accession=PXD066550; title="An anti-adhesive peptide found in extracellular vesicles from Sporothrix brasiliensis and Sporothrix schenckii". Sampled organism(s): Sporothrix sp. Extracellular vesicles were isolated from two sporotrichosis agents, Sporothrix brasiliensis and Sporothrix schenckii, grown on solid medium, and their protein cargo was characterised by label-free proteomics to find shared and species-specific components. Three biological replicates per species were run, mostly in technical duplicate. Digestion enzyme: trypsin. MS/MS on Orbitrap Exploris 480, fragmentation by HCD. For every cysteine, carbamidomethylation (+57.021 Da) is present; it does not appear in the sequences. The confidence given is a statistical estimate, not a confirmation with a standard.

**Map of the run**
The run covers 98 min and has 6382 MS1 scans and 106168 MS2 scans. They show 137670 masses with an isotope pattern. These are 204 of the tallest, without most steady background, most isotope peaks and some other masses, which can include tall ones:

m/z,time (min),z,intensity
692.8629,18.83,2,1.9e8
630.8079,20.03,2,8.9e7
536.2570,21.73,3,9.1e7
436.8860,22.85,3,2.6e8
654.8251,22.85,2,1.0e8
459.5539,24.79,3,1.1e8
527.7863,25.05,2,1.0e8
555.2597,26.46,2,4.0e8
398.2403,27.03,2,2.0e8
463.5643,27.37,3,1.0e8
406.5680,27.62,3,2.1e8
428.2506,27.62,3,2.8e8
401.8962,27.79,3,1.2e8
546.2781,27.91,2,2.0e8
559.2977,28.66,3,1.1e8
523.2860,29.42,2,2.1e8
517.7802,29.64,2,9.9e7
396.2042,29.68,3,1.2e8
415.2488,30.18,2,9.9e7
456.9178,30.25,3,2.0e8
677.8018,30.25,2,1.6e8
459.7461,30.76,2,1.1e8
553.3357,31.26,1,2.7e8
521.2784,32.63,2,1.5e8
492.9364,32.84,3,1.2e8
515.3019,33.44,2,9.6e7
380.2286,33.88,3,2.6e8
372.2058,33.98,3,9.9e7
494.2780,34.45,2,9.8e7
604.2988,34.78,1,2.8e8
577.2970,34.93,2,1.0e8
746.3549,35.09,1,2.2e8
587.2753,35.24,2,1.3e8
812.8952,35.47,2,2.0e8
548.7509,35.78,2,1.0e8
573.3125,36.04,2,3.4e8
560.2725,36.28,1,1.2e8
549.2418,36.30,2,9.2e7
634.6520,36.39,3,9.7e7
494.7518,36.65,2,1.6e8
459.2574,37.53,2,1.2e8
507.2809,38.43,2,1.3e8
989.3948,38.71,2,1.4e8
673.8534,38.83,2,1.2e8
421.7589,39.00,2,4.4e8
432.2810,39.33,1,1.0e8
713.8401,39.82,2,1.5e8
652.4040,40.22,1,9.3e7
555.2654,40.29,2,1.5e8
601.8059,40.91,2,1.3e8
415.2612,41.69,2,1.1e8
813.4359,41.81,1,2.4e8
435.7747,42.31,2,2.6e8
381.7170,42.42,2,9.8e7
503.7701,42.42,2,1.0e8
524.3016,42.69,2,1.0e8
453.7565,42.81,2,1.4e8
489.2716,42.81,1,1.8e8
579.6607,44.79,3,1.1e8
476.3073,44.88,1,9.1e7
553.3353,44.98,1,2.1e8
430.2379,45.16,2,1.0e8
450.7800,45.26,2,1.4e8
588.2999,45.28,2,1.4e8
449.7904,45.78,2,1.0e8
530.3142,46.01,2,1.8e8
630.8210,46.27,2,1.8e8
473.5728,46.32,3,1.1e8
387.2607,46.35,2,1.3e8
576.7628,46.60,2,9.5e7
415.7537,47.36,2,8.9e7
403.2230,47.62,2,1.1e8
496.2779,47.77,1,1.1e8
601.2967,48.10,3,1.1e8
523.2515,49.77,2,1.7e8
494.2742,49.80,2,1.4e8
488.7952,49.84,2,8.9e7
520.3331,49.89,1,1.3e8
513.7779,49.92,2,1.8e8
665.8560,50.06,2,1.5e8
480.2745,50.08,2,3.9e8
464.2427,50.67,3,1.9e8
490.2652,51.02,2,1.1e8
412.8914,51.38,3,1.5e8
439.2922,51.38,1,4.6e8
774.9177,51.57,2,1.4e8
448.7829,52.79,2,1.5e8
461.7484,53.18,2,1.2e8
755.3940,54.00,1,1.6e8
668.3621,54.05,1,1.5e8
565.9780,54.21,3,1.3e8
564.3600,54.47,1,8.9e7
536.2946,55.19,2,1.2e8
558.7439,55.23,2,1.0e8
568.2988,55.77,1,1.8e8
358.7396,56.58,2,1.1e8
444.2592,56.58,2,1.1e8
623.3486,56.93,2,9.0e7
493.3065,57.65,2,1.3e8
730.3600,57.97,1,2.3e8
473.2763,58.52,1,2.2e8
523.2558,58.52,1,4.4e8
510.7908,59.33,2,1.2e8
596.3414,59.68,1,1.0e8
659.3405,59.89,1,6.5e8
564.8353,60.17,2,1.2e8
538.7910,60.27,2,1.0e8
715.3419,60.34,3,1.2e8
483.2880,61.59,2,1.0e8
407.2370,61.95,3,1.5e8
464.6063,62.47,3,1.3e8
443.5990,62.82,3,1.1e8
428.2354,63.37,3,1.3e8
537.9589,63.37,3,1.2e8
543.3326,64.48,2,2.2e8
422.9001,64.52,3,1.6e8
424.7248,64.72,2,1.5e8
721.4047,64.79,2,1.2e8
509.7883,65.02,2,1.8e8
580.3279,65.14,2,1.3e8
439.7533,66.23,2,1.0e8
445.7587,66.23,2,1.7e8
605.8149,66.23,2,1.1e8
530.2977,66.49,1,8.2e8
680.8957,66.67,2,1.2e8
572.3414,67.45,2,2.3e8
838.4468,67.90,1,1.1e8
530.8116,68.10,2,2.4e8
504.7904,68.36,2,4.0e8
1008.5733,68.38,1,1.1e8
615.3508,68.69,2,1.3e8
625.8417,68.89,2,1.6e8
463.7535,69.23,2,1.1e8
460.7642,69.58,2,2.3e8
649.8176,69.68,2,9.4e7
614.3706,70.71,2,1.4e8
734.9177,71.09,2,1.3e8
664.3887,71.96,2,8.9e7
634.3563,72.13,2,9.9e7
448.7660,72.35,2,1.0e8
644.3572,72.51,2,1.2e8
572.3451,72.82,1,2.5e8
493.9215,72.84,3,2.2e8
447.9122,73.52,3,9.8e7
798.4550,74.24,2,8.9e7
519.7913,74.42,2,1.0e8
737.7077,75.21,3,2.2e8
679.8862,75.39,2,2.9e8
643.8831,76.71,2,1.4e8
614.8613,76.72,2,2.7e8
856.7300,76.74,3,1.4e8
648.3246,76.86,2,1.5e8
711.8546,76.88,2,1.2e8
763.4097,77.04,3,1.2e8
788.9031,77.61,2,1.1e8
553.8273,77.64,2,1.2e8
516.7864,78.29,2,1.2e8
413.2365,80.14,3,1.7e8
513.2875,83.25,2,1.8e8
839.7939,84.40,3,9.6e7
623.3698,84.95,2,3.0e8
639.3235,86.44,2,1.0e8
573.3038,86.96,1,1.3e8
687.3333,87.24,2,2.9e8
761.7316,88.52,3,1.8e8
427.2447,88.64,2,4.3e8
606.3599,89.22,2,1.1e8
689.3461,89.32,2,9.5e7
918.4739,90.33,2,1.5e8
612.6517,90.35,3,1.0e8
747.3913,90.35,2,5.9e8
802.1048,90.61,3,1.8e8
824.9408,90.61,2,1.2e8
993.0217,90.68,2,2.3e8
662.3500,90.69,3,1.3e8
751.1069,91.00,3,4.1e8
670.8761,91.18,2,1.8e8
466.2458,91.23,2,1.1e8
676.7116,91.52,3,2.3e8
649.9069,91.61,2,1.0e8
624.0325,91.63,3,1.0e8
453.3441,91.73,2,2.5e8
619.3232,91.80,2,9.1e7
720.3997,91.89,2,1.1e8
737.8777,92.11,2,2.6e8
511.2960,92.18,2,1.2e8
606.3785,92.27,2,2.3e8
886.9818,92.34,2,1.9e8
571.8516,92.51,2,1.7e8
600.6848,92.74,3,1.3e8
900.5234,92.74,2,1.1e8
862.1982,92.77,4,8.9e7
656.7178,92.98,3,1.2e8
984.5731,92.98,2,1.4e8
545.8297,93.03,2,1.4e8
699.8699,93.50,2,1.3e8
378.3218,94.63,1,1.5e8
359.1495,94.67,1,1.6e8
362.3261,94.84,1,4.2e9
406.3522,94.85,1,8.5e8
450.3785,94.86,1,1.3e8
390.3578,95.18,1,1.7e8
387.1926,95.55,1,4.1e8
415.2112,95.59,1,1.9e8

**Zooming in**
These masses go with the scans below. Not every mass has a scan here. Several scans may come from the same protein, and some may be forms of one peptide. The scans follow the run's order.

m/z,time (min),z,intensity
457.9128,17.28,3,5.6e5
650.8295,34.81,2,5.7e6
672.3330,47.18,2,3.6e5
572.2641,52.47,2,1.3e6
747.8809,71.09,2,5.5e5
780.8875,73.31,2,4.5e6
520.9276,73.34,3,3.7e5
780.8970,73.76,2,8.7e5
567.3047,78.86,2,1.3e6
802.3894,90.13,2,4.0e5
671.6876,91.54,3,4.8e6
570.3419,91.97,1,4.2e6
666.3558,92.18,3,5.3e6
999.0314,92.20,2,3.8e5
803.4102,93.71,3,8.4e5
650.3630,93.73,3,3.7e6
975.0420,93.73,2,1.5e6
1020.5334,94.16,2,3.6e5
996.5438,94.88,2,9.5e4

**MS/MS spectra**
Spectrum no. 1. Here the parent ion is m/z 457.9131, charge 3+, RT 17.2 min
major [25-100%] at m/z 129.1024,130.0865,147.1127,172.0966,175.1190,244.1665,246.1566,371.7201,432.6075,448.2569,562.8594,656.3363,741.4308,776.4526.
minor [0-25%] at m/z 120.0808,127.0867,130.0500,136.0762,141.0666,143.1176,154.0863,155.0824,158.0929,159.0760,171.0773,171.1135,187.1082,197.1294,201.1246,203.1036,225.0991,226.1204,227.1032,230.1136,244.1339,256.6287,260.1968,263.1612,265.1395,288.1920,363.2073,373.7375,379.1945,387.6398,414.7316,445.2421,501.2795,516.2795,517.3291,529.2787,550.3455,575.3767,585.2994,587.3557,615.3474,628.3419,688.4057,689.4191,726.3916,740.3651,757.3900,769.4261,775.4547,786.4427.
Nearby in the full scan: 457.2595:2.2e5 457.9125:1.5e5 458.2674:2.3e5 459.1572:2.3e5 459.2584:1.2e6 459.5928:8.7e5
Interpretation: KREDLDVASNPK (99%)
From: Multiple RNA-binding domain-containing protein 1 (MRD1, A0ABP0AR69, Sporothrix eucalyptigena)
Matched peaks:
y1-18 129.1024
y1-17 130.0865
y1 147.1127
y2 244.1665
b4-17^2 256.6287
b4^2 265.1395
b6^2 379.1945
y4 445.2421
a4 501.2795
y5 516.2795
b4 529.2787
y6 615.3474
b6-17 740.3651
b6 757.3900

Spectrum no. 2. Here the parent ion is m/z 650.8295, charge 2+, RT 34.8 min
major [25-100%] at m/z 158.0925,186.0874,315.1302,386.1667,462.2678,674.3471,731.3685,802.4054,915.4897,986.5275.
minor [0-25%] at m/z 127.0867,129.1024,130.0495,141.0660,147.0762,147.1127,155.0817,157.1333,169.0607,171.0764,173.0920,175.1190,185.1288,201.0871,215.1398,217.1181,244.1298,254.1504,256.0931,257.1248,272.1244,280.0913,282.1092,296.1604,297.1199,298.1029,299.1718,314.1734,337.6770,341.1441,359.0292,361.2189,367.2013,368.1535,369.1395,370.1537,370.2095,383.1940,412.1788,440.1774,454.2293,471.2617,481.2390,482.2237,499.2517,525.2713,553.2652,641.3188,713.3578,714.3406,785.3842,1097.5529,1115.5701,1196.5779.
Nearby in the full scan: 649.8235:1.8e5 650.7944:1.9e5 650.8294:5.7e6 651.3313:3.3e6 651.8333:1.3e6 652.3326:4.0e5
Interpretation: NAEALAGPDTSVR (99%)
From: a variant or close relative of Lumenal Hsp70 protein (LHS1, A0ABP0BPX8, Sporothrix eucalyptigena)
Matched peaks:
int GP-28 127.0867
int GP 155.0817
int AL-28 157.1333
a2 158.0925
b2-17 169.0607
int AE-28 173.0920
y1 175.1190
int AL 185.1288
b2 186.0874
int AE 201.0871
int AEA 272.1244
int EAL-18 296.1604
b3-18 297.1199
b3-17 298.1029
int EAL 314.1734
b3 315.1302
y6^2 337.6770
int AGPD 341.1441
y3 361.2189
b4-18 368.1535
b4-17 369.1395
b4 386.1667
y4 462.2678
b5-18 481.2390
b5-17 482.2237
b5 499.2517
b6-17 553.2652
y6 674.3471
y7-18 713.3578
y7-17 714.3406
y7 731.3685
y8-17 785.3842
y8 802.4054
y9 915.4897
y10 986.5275
y11-18 1097.5529
y11 1115.5701

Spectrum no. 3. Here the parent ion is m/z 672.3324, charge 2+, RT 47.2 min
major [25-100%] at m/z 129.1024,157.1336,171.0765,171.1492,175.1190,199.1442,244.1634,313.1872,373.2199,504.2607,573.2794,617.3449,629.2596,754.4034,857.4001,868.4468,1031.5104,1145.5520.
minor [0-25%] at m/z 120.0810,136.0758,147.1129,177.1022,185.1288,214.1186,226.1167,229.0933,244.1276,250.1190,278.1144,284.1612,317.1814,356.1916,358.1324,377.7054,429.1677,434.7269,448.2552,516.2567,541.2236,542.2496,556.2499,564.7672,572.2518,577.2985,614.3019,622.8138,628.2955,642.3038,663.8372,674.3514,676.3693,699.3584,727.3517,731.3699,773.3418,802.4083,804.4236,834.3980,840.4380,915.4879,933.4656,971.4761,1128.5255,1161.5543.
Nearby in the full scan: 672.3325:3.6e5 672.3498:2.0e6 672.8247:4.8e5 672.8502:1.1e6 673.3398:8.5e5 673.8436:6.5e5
Interpretation: (carb)-NAEALAGPDTSVR (40%) or something unlisted (60%)
From: a variant or close relative of Lumenal Hsp70 protein (LHS1, A0ABP0BPX8, Sporothrix eucalyptigena), if the peptide is right
Matched peaks:
y1 175.1190
b2 229.0933
b3 358.1324
b4 429.1677
b5 542.2496
y5 577.2985
y6 674.3514
y7 731.3699
y8 802.4083
y9 915.4879

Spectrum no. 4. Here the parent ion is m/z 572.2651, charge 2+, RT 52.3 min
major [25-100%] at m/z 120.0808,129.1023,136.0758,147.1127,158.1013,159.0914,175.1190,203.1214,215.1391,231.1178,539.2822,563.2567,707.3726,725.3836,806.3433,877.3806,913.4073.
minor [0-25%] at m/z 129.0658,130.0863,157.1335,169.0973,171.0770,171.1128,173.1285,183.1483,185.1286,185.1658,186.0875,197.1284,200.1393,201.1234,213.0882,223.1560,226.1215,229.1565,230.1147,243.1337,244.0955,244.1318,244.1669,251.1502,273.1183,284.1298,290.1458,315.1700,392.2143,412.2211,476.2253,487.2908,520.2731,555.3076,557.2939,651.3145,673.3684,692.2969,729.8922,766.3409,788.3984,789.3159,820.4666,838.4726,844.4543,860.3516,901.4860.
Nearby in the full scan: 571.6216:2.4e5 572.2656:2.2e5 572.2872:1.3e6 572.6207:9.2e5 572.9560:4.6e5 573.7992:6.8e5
Interpretation: MVFDMGAGSTK (99%)
From: Lumenal Hsp70 protein (LHS1, A0ABP0BPX8, Sporothrix eucalyptigena)
Matched peaks:
Imm-F 120.0808
y1-18 129.1023
y1-17 130.0863
y1 147.1127
int GAG 186.0875
a2 203.1214
b2 231.1178
int GAGS 273.1183
y4 392.2143
y6 520.2731
p-18^2 563.2567
y7 651.3145
y8 766.3409
y9 913.4073

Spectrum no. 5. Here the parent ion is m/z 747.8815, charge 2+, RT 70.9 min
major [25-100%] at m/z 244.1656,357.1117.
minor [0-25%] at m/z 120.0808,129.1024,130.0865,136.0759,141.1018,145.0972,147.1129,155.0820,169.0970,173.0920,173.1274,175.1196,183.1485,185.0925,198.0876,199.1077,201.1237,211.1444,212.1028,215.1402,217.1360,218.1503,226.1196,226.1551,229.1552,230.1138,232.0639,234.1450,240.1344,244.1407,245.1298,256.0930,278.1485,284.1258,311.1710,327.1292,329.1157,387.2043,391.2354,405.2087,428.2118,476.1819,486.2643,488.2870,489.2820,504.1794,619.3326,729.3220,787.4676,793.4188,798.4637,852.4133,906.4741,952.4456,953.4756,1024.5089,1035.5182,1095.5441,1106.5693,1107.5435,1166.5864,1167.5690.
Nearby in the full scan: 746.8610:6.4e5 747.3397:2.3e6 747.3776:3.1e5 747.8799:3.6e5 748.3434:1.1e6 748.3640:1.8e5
Interpretation: TAGSAAELDEFALAK picked at isotope +1 (45%) or TAGSAAELDEFAIAK picked at isotope +1 (45%)
Leucine and isoleucine cannot be told apart here.
From: Multiple RNA-binding domain-containing protein 1 (MRD1, A0ABP0AR69, Sporothrix eucalyptigena)
Matched peaks, taking the likeliest candidate:
Imm-F 120.0808
y1-18 129.1024
y1-17 130.0865
a2 145.0972
y1 147.1129
b2-18 155.0820
b2 173.0920
y2-17 201.1237
b3-18 212.1028
y2 218.1503
b3 230.1138
y10 1106.5693

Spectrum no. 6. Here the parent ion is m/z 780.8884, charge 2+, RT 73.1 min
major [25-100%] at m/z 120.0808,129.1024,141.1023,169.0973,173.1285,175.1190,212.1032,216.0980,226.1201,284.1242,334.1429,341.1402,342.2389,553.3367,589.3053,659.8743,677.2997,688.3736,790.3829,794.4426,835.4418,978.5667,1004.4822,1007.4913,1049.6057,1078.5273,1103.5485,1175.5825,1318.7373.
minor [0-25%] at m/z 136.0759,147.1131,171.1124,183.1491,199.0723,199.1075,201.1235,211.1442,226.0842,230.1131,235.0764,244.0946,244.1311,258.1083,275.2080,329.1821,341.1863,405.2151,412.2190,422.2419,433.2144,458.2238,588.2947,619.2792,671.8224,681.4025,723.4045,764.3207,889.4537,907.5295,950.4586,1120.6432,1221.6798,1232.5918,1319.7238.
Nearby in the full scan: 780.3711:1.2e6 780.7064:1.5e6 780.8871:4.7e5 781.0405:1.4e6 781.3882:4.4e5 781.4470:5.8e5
Interpretation: TVQEVDVLGSGWDR (99%)
From: Lumenal Hsp70 protein (LHS1, A0ABP0BPX8, Sporothrix eucalyptigena)
Matched peaks:
a2 173.1285
y1 175.1190
b2 201.1235
b3 329.1821
b4 458.2238
y12-18^2 671.8224
y6 677.2997
y7 790.3829
y8 889.4537
y9 1004.4822
y10 1103.5485
y11 1232.5918

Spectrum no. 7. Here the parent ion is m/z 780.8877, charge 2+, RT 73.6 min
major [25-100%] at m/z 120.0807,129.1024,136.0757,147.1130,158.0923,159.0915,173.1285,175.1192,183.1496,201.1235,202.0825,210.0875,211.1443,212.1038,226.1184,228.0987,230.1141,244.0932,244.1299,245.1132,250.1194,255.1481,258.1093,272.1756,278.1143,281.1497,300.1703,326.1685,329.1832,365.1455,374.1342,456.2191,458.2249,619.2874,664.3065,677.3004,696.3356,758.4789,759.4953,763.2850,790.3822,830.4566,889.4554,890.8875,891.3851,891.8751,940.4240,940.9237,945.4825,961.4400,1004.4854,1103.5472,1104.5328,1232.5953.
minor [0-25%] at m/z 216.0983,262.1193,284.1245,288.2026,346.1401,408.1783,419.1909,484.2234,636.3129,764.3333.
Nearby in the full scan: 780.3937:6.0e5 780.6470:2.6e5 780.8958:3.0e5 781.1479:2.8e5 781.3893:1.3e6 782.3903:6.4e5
Same precursor as scan 6. Recurring here: that scan's b4, y1, y6, y7, y8, y9, y10 and y11.
Interpretation: TVQEVDVLGSGWDR (99%)
From: Lumenal Hsp70 protein (LHS1, A0ABP0BPX8, Sporothrix eucalyptigena)
Matched peaks:
y1-17 158.0923
Imm-W 159.0915
a2 173.1285
y1 175.1192
b2 201.1235
int GSG 202.0825
b3 329.1832
b4 458.2249
y6 677.3004
y7 790.3822
y8 889.4554
y9 1004.4854
y10 1103.5472
y11 1232.5953

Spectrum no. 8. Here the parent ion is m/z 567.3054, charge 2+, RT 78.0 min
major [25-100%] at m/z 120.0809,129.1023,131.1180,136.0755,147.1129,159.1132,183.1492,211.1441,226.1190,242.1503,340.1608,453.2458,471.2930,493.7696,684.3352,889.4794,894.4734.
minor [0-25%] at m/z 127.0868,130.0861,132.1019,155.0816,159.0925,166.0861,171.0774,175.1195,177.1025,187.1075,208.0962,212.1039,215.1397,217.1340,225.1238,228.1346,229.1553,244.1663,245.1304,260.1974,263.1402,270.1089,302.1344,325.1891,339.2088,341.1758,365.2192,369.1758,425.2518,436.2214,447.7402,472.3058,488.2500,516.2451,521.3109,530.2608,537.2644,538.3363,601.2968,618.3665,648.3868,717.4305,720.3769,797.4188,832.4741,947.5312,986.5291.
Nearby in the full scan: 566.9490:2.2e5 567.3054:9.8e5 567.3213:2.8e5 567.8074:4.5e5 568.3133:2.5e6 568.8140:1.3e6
Interpretation: FPGDVFPNLK (99%)
From: a variant or close relative of Lumenal Hsp70 protein (LHS1, A0ABP0BPX8, Sporothrix eucalyptigena)
Matched peaks:
Imm-F 120.0809
y1-18 129.1023
y1-17 130.0861
y1 147.1129
a2 217.1340
b2 245.1304
y2 260.1974
int PGD 270.1089
int PNL 325.1891
int PGDV 369.1758
y4 471.2930
a5 488.2500
y9^2 493.7696
b5 516.2451
y5 618.3665
y6 717.4305
y8 889.4794
y9 986.5291

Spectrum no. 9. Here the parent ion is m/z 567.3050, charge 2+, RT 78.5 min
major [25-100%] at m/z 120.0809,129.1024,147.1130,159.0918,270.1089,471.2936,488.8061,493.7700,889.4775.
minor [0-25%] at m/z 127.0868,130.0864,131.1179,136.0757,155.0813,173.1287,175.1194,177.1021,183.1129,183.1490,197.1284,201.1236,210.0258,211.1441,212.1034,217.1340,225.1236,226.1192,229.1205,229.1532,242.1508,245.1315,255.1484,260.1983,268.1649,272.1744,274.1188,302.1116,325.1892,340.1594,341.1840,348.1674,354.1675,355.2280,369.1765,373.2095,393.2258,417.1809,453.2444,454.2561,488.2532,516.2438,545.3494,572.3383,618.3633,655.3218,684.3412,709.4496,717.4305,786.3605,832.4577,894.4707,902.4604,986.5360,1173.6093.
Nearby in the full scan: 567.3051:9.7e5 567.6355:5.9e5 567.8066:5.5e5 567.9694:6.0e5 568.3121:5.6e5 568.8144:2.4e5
The same precursor as scan 8. Recurring here: scan 8's y1, y2, y4, y5, y6, y8, y9 and y9^2.
Interpretation: FPGDVFPNLK (99%)
From: a variant or close relative of Lumenal Hsp70 protein (LHS1, A0ABP0BPX8, Sporothrix eucalyptigena)
Matched peaks:
Imm-F 120.0809
y1-18 129.1024
y1-17 130.0864
y1 147.1130
a2 217.1340
b2 245.1315
y2 260.1983
int PGD 270.1089
int PNL 325.1892
int PGDV 369.1765
b4 417.1809
y4 471.2936
a5 488.2532
y9^2 493.7700
b5 516.2438
y5 618.3633
y6 717.4305
y7 832.4577
y8 889.4775
y9 986.5360

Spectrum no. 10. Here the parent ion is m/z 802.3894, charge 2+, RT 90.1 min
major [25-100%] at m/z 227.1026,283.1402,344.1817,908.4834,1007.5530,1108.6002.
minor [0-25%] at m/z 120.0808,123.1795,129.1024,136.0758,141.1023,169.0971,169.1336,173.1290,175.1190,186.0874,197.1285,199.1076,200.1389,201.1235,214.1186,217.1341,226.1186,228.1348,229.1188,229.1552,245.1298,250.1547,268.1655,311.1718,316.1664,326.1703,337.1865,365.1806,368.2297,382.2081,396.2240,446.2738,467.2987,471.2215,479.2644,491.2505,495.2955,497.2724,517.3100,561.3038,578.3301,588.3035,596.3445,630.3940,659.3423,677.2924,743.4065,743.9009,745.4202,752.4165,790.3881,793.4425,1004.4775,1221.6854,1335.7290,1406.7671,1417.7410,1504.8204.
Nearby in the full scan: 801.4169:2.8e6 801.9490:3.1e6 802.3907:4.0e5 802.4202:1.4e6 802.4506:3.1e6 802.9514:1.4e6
Interpretation: (carb)-TVQEVDVLGSGWDR (30%) or something unlisted (70%)
From: Lumenal Hsp70 protein (LHS1, A0ABP0BPX8, Sporothrix eucalyptigena), if the peptide is right
Matched peaks:
y1 175.1190
b2-18 226.1186
y6 677.2924
y7 790.3881
y9 1004.4775

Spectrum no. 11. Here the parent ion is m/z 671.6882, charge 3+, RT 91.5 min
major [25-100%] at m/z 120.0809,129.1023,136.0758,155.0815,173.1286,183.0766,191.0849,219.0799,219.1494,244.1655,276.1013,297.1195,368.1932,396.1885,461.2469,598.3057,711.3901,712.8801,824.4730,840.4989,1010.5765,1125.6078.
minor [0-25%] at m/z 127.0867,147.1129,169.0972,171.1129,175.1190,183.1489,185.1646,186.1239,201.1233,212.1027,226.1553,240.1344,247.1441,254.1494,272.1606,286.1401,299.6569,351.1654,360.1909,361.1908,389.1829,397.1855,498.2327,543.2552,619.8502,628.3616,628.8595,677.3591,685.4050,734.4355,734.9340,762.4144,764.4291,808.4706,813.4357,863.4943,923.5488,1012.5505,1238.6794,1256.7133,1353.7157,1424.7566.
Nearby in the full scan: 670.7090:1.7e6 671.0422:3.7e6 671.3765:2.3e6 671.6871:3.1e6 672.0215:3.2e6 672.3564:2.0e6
Interpretation: M(ox)AGLTVADLDSVILHGGATR (99%)
From: Lumenal Hsp70 protein (LHS1, A0ABP0BPX8, Sporothrix eucalyptigena)
Matched peaks:
b2-64 155.0815
y1 175.1190
a2 191.0849
b3-64 212.1027
b2 219.0799
int GLT-18 254.1494
int GLT 272.1606
b3 276.1013
int VAD 286.1401
y6^2 299.6569
a4 361.1908
b4 389.1829
y5 461.2469
y6 598.3057
y12^2 619.8502
y13^2 677.3591
y7 711.3901
y14^2 712.8801
y15^2 762.4144
y8 824.4730
y9 923.5488
y10 1010.5765
y11 1125.6078
y12 1238.6794
y13 1353.7157
y14 1424.7566

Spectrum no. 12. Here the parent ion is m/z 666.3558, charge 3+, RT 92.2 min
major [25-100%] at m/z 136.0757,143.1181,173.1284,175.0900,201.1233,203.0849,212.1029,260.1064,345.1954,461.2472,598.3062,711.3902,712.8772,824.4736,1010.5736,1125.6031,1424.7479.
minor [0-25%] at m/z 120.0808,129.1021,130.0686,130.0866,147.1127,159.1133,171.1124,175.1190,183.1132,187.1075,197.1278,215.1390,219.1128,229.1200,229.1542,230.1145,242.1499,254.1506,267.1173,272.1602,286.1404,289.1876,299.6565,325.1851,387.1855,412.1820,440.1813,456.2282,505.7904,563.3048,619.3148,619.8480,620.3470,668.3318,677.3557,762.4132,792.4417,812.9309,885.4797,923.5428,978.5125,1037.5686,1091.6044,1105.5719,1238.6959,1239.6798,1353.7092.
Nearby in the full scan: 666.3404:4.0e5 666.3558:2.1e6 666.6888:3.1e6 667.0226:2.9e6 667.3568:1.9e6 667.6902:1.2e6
Against scan 11, the neutral mass is about 16.00 Da lighter. Shared peaks include that scan's y11, y12, y12^2, y13, y13^2, y14, y14^2 and y15^2. Moved by the same mass: scan 11's b2 to 203.0849, b3 to 260.1064.
Interpretation: MAGLTVADLDSVILHGGATR (99%)
From: Lumenal Hsp70 protein (LHS1, A0ABP0BPX8, Sporothrix eucalyptigena)
Matched peaks:
int GL-28 143.1181
int SV-28 159.1133
int GL 171.1124
int TV-28 173.1284
a2 175.0900
y1 175.1190
int TV-18 183.1132
int SV 187.1075
int LT-18 197.1278
int TV 201.1233
b2 203.0849
int GAT-18 212.1029
int LT 215.1390
int DL 229.1200
int GAT 230.1145
int AGL 242.1499
int GLT-18 254.1506
b3 260.1064
int GLT 272.1602
int VAD 286.1404
y6^2 299.6565
int TVAD 387.1855
b5-18 456.2282
y5 461.2472
y10^2 505.7904
y11^2 563.3048
y6 598.3062
y12^2 619.8480
y12^2 M+1 620.3470
y13^2 677.3557
y7 711.3902
y14^2 712.8772
y15^2 762.4132
y16^2 812.9309
y8 824.4736
y9 923.5428
y10 1010.5736
y11 1125.6031
y12 1238.6959
y13 1353.7092
y14 1424.7479

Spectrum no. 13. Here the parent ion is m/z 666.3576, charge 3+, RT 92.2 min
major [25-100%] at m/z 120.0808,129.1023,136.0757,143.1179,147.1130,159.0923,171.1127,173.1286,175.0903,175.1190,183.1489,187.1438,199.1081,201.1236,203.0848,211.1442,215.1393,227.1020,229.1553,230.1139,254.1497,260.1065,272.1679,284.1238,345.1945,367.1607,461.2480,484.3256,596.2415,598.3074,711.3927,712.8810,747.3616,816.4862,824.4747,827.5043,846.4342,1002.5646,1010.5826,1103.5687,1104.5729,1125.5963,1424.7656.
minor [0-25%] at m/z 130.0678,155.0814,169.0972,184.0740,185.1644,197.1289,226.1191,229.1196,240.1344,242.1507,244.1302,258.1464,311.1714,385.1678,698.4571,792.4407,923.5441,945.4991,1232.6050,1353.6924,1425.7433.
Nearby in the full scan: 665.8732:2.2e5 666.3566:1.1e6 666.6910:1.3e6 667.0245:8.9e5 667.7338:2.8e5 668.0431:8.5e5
Same precursor as scan 12 and at about the same time. Shared peaks include scan 12's y6, y7, y8, y9, y10, y11, y14 and y14^2.
Interpretation: MAGLTVADLDSVILHGGATR (99%)
From: Lumenal Hsp70 protein (LHS1, A0ABP0BPX8, Sporothrix eucalyptigena)
Matched peaks:
a2 175.0903
y1 175.1190
b2 203.0848
int GAT 230.1139
int AGL 242.1507
b3 260.1065
y5 461.2480
y6 598.3074
y7 711.3927
y14^2 712.8810
y8 824.4747
y9 923.5441
y10 1010.5826
y11 1125.5963
y14 1424.7656

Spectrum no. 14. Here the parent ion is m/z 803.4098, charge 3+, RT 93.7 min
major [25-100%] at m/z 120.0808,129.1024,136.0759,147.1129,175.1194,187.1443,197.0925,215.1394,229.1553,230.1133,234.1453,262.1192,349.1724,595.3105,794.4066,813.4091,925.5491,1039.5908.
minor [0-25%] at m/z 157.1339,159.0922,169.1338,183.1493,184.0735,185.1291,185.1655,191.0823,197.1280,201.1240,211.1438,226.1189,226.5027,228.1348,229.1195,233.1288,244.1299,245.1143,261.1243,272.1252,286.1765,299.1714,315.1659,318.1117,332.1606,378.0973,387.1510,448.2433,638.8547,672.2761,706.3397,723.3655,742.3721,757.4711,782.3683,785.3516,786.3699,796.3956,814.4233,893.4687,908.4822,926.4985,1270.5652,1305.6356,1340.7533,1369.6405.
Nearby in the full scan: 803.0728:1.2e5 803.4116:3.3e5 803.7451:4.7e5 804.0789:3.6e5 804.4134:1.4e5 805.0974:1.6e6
Interpretation: TLGGDALNALIVDDMIAQFVDSK picked at isotope +2 (90%)
From: Lumenal Hsp70 protein (LHS1, A0ABP0BPX8, Sporothrix eucalyptigena)
Matched peaks:
Imm-F 120.0808
y1-18 129.1024
y1 147.1129
int AL-28 157.1339
int AL 185.1291
a2 187.1443
b2-18 197.1280
b2 215.1394
int LN 228.1348
y2 234.1453
int ALN 299.1714
y3 349.1724
y4 448.2433
y5 595.3105
y6-17 706.3397
y6 723.3655
b8 742.3721
y7 794.4066
b9-17 796.3956
b9 813.4091
b10-18 908.4822
b10 926.4985
b11 1039.5908

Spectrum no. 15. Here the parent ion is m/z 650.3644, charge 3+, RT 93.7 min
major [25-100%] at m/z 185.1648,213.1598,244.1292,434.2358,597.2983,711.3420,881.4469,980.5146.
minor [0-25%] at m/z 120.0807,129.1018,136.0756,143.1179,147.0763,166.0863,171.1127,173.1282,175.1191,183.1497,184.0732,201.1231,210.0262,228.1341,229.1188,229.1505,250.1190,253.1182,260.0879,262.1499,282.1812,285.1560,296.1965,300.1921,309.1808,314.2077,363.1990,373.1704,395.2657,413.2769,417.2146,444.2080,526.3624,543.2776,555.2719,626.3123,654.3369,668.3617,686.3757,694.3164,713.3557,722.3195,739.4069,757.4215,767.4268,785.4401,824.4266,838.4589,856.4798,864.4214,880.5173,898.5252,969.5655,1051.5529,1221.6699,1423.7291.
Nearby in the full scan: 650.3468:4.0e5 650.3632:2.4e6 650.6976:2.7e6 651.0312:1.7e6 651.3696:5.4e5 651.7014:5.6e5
Interpretation: VLSLISDGLAVGLNYATSR (99%)
From: Lumenal Hsp70 protein (LHS1, A0ABP0BPX8, Sporothrix eucalyptigena)
Matched peaks:
Imm-Y 136.0756
int GL-28 143.1179
int GL 171.1127
int LS-28 173.1282
y1 175.1191
a2 185.1648
int LS 201.1231
b2 213.1598
int LN 228.1341
int SDG 260.0879
y2 262.1499
b3-18 282.1812
int GLN 285.1560
int LSL-18 296.1965
b3 300.1921
int LSL 314.2077
y3 363.1990
int ISDG 373.1704
b4-18 395.2657
b4 413.2769
y4 434.2358
b5 526.3624
y5 597.2983
y6-17 694.3164
y6 711.3420
b8-18 767.4268
b8 785.4401
y7 824.4266
y8-17 864.4214
b9-18 880.5173
y8 881.4469
b9 898.5252
b10 969.5655
y9 980.5146
y10 1051.5529
y12 1221.6699
y14 1423.7291

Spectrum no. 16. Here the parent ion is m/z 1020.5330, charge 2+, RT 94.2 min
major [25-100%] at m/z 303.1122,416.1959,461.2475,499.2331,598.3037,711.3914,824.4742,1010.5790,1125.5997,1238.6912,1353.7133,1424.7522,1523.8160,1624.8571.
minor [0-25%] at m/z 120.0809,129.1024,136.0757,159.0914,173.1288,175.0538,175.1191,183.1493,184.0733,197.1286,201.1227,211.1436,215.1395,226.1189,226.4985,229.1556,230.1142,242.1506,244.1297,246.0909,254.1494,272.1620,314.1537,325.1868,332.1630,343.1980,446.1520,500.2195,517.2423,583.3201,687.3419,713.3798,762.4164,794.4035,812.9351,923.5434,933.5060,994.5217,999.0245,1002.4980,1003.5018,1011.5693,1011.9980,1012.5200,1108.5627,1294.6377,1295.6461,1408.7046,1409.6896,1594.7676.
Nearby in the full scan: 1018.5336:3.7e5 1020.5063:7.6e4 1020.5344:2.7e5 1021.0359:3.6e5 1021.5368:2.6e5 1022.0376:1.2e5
Against scan 13, this peptide measures about 43.00 Da heavier. The peaks in common include that scan's y5, y6, y7, y8, y9, y10, y11 and y14. Shifted by that mass: scan 13's b2 to 246.0909, b3 to 303.1122.
Interpretation: (carb)-MAGLTVADLDSVILHGGATR (90%)
From: Lumenal Hsp70 protein (LHS1, A0ABP0BPX8, Sporothrix eucalyptigena)
Matched peaks:
int TV-28 173.1288
b1 175.0538
y1 175.1191
int LT-18 197.1286
int TV 201.1227
int LT 215.1395
int GAT 230.1142
int AGL 242.1506
b2 246.0909
int GLT-18 254.1494
int GLT 272.1620
b3 303.1122
int AGLT 343.1980
b4 416.1959
y5 461.2475
b5-18 499.2331
b5 517.2423
y6 598.3037
b7 687.3419
y7 711.3914
y15^2 762.4164
y16^2 812.9351
y8 824.4742
y9 923.5434
y19^2 933.5060
y10 1010.5790
y11-17 1108.5627
y11 1125.5997
y12 1238.6912
y13 1353.7133
y14 1424.7522
y15 1523.8160
y16 1624.8571

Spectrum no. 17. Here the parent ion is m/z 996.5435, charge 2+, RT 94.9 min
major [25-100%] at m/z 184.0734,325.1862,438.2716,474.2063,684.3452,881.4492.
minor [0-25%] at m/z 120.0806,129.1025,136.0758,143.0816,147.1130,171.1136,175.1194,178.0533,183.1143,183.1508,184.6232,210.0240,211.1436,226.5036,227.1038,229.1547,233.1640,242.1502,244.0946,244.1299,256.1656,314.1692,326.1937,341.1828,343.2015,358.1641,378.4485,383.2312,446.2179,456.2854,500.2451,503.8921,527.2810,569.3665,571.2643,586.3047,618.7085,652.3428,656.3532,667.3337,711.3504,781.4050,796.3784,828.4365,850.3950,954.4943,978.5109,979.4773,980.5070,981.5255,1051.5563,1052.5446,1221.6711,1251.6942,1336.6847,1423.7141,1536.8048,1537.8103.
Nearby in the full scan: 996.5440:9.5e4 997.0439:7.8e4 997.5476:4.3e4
Compared with scan 15, this peptide measures about 43.00 Da heavier. Shared peaks include scan 15's y1, y6, y8, y9, y10, y12 and y14. Shifted by that mass: that scan's b2 to 256.1656, b3 to 343.2015, b4 to 456.2854, b5 to 569.3665, b8 to 828.4365.
Interpretation: (carb)-VLSLISDGLAVGLNYATSR (85%) or something unlisted (15%)
From: Lumenal Hsp70 protein (LHS1, A0ABP0BPX8, Sporothrix eucalyptigena)
Matched peaks:
Imm-Y 136.0758
b1 143.0816
y1 175.1194
int GLA 242.1502
b2 256.1656
b3-18 325.1862
b3 343.2015
b4-18 438.2716
b4 456.2854
b5 569.3665
y6 711.3504
b8 828.4365
y8 881.4492
y9 980.5070
y10 1051.5563
y12 1221.6711
y13 1336.6847
y14 1423.7141
y15 1536.8048
y15 M+1 1537.8103

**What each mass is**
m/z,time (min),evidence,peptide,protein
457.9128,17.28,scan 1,KREDLDVASNPK,MRD1
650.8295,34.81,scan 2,NAEALAGPDTSVR,a variant or close relative of LHS1
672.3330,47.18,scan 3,(carb)-NAEALAGPDTSVR (only a guess),"a variant or close relative of LHS1, if the peptide is right"
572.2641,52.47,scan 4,MVFDMGAGSTK,LHS1
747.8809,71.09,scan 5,TAGSAAELDEFALAK picked at isotope +1 (I or L uncertain),MRD1
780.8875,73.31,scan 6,TVQEVDVLGSGWDR,LHS1
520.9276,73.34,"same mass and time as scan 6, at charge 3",TVQEVDVLGSGWDR,LHS1
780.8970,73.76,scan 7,TVQEVDVLGSGWDR,LHS1
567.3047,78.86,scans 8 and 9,FPGDVFPNLK,a variant or close relative of LHS1
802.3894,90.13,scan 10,(carb)-TVQEVDVLGSGWDR (only a guess),"LHS1, if the peptide is right"
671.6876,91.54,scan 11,M(ox)AGLTVADLDSVILHGGATR,LHS1
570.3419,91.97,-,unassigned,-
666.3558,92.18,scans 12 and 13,MAGLTVADLDSVILHGGATR,LHS1
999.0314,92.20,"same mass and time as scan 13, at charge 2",MAGLTVADLDSVILHGGATR,LHS1
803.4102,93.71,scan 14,TLGGDALNALIVDDMIAQFVDSK picked at isotope +2,LHS1
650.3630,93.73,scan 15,VLSLISDGLAVGLNYATSR,LHS1
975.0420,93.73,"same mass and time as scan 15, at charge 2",VLSLISDGLAVGLNYATSR,LHS1
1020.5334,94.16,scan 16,(carb)-MAGLTVADLDSVILHGGATR,LHS1
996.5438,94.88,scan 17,(carb)-VLSLISDGLAVGLNYATSR,LHS1

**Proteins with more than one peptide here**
- Scans 1 and 5: 2 peptides of Multiple RNA-binding domain-containing protein 1 (MRD1, A0ABP0AR69, Sporothrix eucalyptigena). These scans cover residues 142-153 and 463-477 of its 927 residues.
- Scans 2, 4, 6, 7, 8, 9, 11, 12, 13, 14, 15, 16 and 17: 7 peptides of Lumenal Hsp70 protein (LHS1, A0ABP0BPX8, Sporothrix eucalyptigena) or of its close relatives. Scans 3 and 10 may belong here too.